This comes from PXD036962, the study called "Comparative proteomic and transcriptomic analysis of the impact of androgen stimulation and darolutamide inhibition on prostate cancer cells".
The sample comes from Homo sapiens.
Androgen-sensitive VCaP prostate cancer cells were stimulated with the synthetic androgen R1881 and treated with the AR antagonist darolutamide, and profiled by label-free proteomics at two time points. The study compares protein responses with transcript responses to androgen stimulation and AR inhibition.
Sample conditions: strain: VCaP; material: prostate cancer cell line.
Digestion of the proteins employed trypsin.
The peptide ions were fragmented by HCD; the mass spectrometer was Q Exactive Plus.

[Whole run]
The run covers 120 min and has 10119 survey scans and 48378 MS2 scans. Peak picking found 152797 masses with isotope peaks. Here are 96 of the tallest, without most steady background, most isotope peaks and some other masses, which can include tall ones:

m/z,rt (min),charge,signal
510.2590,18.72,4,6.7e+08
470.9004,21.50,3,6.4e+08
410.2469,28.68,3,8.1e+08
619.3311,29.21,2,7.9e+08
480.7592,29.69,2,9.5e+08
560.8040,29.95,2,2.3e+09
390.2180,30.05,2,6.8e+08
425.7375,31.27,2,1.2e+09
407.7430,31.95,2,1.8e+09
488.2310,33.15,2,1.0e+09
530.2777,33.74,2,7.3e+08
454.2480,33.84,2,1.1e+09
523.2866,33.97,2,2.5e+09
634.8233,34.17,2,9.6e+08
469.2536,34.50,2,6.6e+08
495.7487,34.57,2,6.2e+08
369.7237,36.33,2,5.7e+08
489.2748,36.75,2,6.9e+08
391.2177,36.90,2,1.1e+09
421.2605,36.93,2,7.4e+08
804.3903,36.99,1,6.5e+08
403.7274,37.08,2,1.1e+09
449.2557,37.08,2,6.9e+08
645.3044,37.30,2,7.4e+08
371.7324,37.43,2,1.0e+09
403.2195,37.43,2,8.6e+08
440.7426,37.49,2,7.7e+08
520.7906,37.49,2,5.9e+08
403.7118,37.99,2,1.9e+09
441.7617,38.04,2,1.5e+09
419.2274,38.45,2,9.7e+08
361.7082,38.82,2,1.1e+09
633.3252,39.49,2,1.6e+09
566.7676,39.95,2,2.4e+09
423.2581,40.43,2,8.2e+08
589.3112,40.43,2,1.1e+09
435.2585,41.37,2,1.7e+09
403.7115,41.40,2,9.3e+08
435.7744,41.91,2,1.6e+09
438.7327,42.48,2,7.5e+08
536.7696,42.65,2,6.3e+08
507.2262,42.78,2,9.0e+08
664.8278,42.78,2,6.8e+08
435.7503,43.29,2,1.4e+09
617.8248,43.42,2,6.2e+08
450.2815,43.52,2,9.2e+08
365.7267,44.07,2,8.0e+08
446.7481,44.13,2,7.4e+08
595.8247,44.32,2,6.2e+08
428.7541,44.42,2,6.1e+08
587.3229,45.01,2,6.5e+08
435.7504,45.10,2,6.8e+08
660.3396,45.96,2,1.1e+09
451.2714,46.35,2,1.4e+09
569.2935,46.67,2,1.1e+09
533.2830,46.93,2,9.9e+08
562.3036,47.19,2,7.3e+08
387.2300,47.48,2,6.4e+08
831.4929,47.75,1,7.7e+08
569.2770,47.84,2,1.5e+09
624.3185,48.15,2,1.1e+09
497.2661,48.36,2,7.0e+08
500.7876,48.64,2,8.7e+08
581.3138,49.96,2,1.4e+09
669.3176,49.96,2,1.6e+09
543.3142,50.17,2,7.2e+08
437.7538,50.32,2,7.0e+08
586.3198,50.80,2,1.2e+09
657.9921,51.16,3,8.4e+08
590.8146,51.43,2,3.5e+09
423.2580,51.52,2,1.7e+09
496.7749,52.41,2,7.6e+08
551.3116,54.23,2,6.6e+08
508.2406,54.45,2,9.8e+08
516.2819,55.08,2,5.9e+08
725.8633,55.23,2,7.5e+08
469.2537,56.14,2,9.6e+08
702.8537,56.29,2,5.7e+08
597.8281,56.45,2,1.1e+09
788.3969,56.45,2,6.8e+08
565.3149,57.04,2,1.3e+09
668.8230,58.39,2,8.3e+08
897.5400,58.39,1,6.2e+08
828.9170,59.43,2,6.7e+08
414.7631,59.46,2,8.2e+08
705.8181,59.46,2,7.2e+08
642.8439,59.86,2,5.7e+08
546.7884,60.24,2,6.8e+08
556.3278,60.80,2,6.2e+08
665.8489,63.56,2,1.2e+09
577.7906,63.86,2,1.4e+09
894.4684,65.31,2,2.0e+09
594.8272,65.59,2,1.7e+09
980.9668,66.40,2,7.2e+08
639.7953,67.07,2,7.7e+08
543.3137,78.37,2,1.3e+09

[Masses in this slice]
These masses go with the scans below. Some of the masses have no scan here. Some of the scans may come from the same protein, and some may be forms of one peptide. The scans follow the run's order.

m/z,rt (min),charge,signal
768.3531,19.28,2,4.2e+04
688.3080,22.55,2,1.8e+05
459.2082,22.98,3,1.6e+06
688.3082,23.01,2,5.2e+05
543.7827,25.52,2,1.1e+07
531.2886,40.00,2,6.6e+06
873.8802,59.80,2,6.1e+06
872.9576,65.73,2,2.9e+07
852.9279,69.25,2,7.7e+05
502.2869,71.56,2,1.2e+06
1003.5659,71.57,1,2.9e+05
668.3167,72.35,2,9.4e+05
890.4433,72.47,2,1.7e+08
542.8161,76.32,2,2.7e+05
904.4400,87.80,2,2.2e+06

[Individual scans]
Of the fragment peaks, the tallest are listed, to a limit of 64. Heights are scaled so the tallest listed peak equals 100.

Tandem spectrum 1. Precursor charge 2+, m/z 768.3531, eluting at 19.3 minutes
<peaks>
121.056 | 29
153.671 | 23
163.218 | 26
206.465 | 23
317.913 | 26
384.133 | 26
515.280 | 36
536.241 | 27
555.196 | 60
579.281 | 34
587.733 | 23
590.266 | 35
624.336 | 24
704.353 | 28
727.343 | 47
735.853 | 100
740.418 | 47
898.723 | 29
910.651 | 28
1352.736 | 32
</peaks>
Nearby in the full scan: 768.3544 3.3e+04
Best hit: none found

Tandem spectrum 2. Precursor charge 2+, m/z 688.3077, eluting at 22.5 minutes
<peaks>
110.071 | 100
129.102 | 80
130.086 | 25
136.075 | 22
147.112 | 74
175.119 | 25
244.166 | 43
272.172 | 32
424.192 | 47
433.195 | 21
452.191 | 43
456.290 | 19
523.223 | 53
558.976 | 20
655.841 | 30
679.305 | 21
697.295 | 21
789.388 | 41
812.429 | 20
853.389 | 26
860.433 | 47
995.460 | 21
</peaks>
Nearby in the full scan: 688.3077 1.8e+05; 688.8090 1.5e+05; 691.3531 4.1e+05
Best hit: ADAGHAGVSANM[Oxidation]MK
Estimated confidence: uncertain, 50%
Other candidates: ADAGHAGVSANMM[Oxidation]K (uncertain, 40%)
The peaks do not settle the modification site.
Annotation for the first candidate:
110.071: immonium H
129.102: y1-H2O
130.086: y1-NH3
147.112: y1
424.192: a5
452.191: b5
523.223: b6
679.305: b8
697.295: y6
789.388: y8-CH4SO
853.389: y8

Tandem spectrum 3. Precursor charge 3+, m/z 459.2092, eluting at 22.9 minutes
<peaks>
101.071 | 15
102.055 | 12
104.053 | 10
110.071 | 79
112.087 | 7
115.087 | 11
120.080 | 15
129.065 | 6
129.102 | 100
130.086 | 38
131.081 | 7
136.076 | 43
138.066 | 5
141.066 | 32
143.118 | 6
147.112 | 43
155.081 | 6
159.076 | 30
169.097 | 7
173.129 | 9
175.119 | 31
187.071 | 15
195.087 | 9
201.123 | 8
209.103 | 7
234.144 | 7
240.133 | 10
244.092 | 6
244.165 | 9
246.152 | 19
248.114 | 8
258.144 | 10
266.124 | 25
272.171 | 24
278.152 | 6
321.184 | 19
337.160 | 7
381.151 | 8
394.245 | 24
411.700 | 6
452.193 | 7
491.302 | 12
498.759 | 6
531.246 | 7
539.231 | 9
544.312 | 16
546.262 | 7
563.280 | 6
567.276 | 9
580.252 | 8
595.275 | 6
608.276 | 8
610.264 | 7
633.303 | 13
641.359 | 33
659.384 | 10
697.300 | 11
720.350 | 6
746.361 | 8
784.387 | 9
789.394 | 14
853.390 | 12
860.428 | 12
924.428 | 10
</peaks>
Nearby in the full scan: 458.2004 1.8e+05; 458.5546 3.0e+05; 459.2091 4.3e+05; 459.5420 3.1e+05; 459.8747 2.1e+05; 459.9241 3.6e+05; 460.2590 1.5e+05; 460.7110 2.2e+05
Best hit: ADAGHAGVSANM[Oxidation]MK
Estimated confidence: probable, 90%
Other candidates: ADAGHAGVSANMM[Oxidation]K (outside chance, 5%)
The peaks do not settle the modification site.
Annotation for the first candidate:
104.053: immonium M
110.071: immonium H
129.102: y1-H2O
130.086: y1-NH3
147.112: y1
159.076: a2
187.071: b2
240.133: int(VSA-H2O)
244.092: int(DAG)
258.144: int(VSA)
266.124: int(AGH)
278.152: y2
337.160: int(AGHA)
381.151: int(DAGH)
452.193: b5
531.246: y10²⁺
539.231: y4
563.280: y12-CH4SO²⁺
580.252: b7
595.275: y12²⁺
610.264: y5
633.303: y6-CH4SO
697.300: y6
789.394: y8-CH4SO
853.390: y8
860.428: y9-CH4SO
924.428: y9

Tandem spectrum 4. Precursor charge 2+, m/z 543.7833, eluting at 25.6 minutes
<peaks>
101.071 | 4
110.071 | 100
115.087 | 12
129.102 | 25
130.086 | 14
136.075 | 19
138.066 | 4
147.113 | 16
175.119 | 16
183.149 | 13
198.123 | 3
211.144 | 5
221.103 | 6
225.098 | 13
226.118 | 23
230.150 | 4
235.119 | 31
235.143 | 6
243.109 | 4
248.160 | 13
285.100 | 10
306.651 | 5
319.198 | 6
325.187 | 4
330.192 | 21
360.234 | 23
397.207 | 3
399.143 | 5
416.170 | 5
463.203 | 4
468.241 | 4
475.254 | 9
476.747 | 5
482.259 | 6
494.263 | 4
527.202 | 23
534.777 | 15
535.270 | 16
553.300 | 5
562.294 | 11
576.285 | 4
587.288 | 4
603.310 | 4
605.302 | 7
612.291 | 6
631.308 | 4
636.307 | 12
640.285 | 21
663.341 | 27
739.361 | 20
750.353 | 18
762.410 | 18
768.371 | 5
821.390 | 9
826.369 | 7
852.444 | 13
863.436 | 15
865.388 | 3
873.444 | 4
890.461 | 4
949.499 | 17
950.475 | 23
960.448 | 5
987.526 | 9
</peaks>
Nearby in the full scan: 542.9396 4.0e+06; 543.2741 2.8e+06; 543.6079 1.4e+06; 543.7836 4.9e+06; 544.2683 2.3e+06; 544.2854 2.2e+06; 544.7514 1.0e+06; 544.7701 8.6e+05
Best hit: HPLGEAYATK
Estimated confidence: secure, 99%
Annotation:
110.071: immonium H
129.102: y1-H2O
130.086: y1-NH3
136.075: immonium Y
147.113: y1
183.149: int(PL-CO)
211.144: int(PL)
230.150: y2-H2O
235.119: b2
248.160: y2
319.198: y3
330.192: b3-H2O
397.207: int(PLGE)
468.241: int(PLGEA)
475.254: y9²⁺
482.259: y4
534.777: precursor-H2O²⁺
535.270: precursor-NH3²⁺
553.300: y5
587.288: b6-H2O
605.302: b6
631.308: int(PLGEAY)
739.361: y7
750.353: b7-H2O
768.371: b7
821.390: b8-H2O
852.444: y8
949.499: y9
Likely interfering peptide: M[Oxidation]HNQIPQVTSDGKR, charge 3, m/z 542.94; its peaks: y1 175.119, b2 285.100, y3 360.234, b3 399.143, b4 527.202, y5 562.294, b5 640.285, y6 663.341, y7 762.410, y9 987.526

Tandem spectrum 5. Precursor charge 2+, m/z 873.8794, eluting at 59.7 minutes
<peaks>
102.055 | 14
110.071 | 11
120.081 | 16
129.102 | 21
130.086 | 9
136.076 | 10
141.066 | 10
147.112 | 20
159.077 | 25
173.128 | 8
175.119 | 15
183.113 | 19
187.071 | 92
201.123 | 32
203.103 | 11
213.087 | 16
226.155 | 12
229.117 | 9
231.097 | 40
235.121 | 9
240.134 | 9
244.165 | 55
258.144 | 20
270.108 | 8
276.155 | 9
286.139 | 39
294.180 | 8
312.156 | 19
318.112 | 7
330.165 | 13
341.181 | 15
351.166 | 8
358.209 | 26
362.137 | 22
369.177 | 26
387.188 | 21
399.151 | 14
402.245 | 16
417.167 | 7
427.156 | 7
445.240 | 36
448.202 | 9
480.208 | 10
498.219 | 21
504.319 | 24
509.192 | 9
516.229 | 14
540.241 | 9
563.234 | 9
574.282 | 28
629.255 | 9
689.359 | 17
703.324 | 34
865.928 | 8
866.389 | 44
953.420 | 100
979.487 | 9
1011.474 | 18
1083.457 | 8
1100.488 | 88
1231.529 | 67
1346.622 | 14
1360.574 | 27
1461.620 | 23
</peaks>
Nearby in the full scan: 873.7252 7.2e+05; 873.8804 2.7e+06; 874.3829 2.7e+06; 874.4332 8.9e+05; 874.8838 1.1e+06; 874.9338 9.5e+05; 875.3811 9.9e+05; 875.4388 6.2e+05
Best hit: GEVTEMFSYEESNPK
Estimated confidence: secure, 99%
Annotation:
102.055: immonium E
120.081: immonium F
129.102: y1-H2O
130.086: y1-NH3
136.076: immonium Y
147.112: y1
159.077: a2
173.128: int(VT-CO)
183.113: int(VT-H2O)
187.071: b2
201.123: int(VT)
203.103: int(TE-CO)
213.087: int(TE-H2O)
226.155: y2-H2O
229.117: int(EV)
231.097: int(TE)
244.165: y2
258.144: a3
286.139: b3
312.156: int(EVT-H2O)
330.165: int(EVT)
341.181: y3-NH3
358.209: y3
362.137: int(TEM)
369.177: b4-H2O
387.188: b4
445.240: y4
498.219: b5-H2O
516.229: b5
574.282: y5
629.255: b6-H2O
703.324: y6
866.389: y7
953.420: y8
1083.457: y9-NH3
1100.488: y9
1231.529: y10
1360.574: y11
1461.620: y12

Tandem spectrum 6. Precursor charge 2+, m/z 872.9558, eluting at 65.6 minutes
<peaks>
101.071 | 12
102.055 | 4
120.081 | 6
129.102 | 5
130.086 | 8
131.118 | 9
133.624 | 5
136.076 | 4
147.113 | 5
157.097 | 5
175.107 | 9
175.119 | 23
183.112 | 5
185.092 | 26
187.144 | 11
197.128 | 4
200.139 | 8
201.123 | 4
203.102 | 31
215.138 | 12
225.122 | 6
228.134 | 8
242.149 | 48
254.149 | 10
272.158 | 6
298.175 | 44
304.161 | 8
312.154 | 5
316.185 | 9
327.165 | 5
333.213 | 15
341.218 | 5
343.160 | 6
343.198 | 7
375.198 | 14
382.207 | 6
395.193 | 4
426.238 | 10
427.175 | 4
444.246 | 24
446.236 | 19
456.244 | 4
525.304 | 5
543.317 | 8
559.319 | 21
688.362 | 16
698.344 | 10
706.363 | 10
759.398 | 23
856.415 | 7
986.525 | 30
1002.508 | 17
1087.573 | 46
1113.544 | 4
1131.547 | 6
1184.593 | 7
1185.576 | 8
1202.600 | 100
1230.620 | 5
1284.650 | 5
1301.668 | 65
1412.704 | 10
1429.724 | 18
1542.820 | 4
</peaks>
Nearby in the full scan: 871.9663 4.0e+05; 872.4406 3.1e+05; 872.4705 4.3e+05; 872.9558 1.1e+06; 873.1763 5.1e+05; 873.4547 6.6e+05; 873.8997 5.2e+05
Best hit: TTLQVDTLNAELAAER
Estimated confidence: secure, 99%
Annotation:
101.071: immonium Q
102.055: immonium E
175.107: a2
175.119: y1
185.092: b2-H2O
187.144: int(TL-CO)
197.128: int(TL-H2O)
200.139: int(QV-CO)
203.102: b2
215.138: int(TL)
228.134: int(QV)
242.149: int(LQ)
298.175: b3-H2O
304.161: y2
316.185: b3
341.218: int(LQV)
343.160: int(QVD)
343.198: int(TLQ)
375.198: y3
426.238: b4-H2O
444.246: b4
446.236: y4
456.244: int(LQVD)
525.304: b5-H2O
543.317: b5
559.319: y5
688.362: y6
706.363: y13-H2O²⁺
856.415: y8-NH3
1087.573: y10
1184.593: y11-H2O
1185.576: y11-NH3
1202.600: y11
1284.650: y12-NH3
1301.668: y12
1412.704: y13-NH3
1429.724: y13
1542.820: y14

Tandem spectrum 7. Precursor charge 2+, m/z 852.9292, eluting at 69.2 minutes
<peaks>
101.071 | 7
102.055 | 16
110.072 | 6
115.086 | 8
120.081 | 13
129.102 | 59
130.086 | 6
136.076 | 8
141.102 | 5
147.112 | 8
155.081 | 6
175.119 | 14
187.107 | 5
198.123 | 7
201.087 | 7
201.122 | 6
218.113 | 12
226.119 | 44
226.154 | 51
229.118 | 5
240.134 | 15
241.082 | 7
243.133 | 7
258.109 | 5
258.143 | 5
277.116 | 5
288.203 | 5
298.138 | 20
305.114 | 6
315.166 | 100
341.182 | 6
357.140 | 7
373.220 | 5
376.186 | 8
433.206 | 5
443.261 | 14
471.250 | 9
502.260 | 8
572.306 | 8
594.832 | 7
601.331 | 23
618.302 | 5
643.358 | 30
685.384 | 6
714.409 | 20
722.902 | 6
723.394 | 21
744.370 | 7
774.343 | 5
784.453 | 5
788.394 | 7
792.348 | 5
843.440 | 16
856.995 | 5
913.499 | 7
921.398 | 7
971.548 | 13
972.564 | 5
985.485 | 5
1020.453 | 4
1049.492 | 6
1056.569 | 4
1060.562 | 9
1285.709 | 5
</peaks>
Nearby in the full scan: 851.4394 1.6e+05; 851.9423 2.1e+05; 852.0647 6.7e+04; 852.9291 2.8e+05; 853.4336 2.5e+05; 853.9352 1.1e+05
Best hit: [Formyl]-FEDPKFEVIEKPQA
Estimated confidence: favoured, 80%
Other candidates: something unlisted (outside chance, 20%)
Annotation:
101.071: immonium Q
102.055: immonium E
120.081: immonium F
201.087: y2-NH3
218.113: y2
277.116: a2
298.138: y3-NH3
305.114: b2
315.166: y3
341.182: int(DPK)
373.220: int(PKF)
376.186: int(FEV)
443.261: y4
502.260: int(PKFE)
572.306: y5
594.832: y10²⁺
601.331: int(PKFEV)
643.358: y11²⁺
685.384: y6
744.370: b12²⁺
774.343: b6-H2O
784.453: y7
792.348: b6
913.499: y8
921.398: b7
1020.453: b8
1060.562: y9
1285.709: y11

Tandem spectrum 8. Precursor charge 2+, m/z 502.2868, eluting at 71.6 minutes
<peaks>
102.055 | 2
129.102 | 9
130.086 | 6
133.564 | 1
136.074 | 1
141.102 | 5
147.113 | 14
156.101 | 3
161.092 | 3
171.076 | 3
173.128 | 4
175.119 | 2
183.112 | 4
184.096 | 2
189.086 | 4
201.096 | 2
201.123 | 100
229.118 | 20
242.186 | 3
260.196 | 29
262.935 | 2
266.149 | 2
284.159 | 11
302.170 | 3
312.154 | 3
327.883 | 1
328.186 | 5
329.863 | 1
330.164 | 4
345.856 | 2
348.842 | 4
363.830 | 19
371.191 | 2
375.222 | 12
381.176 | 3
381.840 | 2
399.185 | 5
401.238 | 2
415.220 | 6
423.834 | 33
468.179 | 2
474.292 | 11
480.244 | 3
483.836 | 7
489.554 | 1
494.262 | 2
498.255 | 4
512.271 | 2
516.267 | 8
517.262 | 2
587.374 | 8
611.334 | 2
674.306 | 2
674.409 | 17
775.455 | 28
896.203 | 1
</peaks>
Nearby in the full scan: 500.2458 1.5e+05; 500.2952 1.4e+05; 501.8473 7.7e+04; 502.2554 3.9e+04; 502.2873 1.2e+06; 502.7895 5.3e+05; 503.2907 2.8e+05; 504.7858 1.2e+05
Best hit: DLTSIVDIK
Estimated confidence: secure, 99%
Annotation:
129.102: y1-H2O
130.086: y1-NH3
147.113: y1
161.092: int(TS-CO)
171.076: int(TS-H2O)
189.086: int(TS)
201.123: a2
229.118: b2
242.186: y2-H2O
260.196: y2
302.170: a3
312.154: b3-H2O
328.186: int(IVD)
330.164: b3
375.222: y3
399.185: b4-H2O
401.238: int(TSIV)
415.220: int(SIVD)
474.292: y4
512.271: b5-H2O
587.374: y5
611.334: b6-H2O
674.409: y6
775.455: y7

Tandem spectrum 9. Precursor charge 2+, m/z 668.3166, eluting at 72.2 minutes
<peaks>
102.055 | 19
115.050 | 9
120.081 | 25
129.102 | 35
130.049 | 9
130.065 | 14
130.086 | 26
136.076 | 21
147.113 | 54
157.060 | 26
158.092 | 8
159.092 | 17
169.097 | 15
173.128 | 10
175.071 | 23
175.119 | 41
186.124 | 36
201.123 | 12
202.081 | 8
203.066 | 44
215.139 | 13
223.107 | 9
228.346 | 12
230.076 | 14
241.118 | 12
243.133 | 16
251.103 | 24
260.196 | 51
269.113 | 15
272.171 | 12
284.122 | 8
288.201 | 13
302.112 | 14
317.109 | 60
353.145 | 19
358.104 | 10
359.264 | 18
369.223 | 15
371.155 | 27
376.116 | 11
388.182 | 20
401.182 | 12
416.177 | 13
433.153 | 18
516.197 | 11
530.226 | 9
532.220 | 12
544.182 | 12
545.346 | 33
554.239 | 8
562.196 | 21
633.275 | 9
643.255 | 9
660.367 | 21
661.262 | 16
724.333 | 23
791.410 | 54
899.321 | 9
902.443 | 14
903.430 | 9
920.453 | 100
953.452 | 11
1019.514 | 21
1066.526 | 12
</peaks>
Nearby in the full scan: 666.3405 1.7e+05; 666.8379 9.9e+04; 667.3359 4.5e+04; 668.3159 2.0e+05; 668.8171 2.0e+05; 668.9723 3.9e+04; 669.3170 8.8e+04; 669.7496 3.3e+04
Best hit: [Formyl]-SNSVEMDWVLK
Estimated confidence: probable, 90%
Annotation:
102.055: immonium E
129.102: y1-H2O
130.086: y1-NH3
147.113: y1
159.092: immonium W
202.081: a2
230.076: b2
260.196: y2
317.109: b3
358.104: int(EMD-H2O)
359.264: y3
376.116: int(EMD)
388.182: a4
401.182: int(DWV)
416.177: b4
433.153: int(MDW)
532.220: int(MDWV)
545.346: y4
562.196: int(EMDW)
660.367: y5
791.410: y6
902.443: y7-H2O
903.430: y7-NH3
920.453: y7
1019.514: y8

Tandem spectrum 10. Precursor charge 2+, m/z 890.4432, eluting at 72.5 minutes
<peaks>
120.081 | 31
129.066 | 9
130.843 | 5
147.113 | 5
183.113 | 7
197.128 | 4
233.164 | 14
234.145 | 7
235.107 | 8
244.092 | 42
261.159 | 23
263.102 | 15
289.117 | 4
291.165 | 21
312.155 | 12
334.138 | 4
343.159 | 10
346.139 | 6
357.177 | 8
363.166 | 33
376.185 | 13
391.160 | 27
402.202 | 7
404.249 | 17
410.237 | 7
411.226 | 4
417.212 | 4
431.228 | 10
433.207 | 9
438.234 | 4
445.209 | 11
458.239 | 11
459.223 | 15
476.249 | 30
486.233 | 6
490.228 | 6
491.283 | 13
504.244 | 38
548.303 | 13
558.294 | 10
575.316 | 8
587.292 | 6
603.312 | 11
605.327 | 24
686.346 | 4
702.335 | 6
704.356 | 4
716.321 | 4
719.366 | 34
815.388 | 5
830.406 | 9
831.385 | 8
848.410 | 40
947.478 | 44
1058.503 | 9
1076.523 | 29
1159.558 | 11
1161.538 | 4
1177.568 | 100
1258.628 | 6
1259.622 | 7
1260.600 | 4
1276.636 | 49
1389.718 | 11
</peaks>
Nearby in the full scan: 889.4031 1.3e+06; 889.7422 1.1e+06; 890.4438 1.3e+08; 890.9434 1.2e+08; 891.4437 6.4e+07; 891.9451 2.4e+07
Best hit: GADFLVTEVENGGSLGSK
Estimated confidence: secure, 99%
Annotation:
120.081: immonium F
129.066: b2
147.113: y1
233.164: int(FL-CO)
234.145: y2
235.107: int(DF-CO)
244.092: b3
261.159: int(FL)
263.102: int(DF)
291.165: y3
334.138: int(ADF)
343.159: int(VEN)
363.166: a4
376.185: int(DFL)
391.160: b4
404.249: y4
476.249: a5
486.233: b5-H2O
491.283: y5
504.244: b5
548.303: y6
575.316: a6
603.312: b6
605.327: y7
686.346: b7-H2O
702.335: y8-NH3
704.356: b7
719.366: y8
815.388: b8-H2O
830.406: y9-H2O
831.385: y9-NH3
848.410: y9
947.478: y10
1058.503: y11-H2O
1076.523: y11
1159.558: y12-H2O
1177.568: y12
1258.628: y13-H2O
1259.622: y13-H2O isotope
1276.636: y13
1389.718: y14

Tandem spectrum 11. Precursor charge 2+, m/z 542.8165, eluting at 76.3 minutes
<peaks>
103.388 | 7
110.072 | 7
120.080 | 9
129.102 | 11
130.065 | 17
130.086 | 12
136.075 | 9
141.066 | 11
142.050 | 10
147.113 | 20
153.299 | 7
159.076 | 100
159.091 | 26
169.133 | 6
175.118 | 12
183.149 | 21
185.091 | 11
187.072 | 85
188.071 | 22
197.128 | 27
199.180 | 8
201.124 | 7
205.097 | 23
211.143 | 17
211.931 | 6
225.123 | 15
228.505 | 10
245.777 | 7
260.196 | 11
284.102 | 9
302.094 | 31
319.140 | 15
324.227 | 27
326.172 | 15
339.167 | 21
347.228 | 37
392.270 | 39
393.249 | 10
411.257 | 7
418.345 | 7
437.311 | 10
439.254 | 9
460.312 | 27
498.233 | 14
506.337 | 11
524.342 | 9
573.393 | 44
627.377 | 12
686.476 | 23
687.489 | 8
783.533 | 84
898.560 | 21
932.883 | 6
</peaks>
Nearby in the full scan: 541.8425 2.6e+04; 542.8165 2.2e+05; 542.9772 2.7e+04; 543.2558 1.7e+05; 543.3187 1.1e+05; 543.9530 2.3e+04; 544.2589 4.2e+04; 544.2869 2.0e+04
Best hit: unassigned

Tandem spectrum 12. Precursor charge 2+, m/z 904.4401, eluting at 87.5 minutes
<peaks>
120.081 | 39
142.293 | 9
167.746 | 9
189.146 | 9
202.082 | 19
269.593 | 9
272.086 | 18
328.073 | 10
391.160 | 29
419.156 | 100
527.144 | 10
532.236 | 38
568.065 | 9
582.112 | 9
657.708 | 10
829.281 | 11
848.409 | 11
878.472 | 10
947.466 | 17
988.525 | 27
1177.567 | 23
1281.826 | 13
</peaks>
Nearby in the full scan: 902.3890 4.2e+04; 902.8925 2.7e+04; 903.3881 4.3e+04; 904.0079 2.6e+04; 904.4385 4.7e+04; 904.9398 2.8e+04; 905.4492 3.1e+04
Best hit: [Formyl]-GADFLVTEVENGGSLGSK
Estimated confidence: uncertain, 40%
Other candidates: something unlisted (uncertain, 60%)
Annotation:
120.081: immonium F
202.082: int(GGS)
272.086: b3
391.160: a4
419.156: b4
532.236: b5
848.409: y9
947.466: y10
1177.567: y12

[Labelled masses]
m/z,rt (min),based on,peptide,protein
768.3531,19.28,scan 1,no label,-
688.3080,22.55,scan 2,ADAGHAGVSANM[Oxidation]MK (site uncertain),SPIN1
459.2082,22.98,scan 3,ADAGHAGVSANM[Oxidation]MK (site uncertain),SPIN1
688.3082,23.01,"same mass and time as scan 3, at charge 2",ADAGHAGVSANM[Oxidation]MK (site uncertain),SPIN1
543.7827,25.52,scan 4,HPLGEAYATK,HDHD3
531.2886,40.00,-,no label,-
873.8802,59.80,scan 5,GEVTEMFSYEESNPK,HM13
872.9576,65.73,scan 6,TTLQVDTLNAELAAER,MYH10
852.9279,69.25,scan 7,[Formyl]-FEDPKFEVIEKPQA (uncertain),"ATP5PF, if the peptide is right"
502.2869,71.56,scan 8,DLTSIVDIK,MYCBP2
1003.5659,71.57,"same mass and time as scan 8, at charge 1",DLTSIVDIK,MYCBP2
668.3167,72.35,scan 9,[Formyl]-SNSVEMDWVLK,HNRNPH2
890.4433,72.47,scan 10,GADFLVTEVENGGSLGSK,PKM
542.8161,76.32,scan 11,no label,-
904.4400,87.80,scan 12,[Formyl]-GADFLVTEVENGGSLGSK (only a guess),"PKM, if the peptide is right"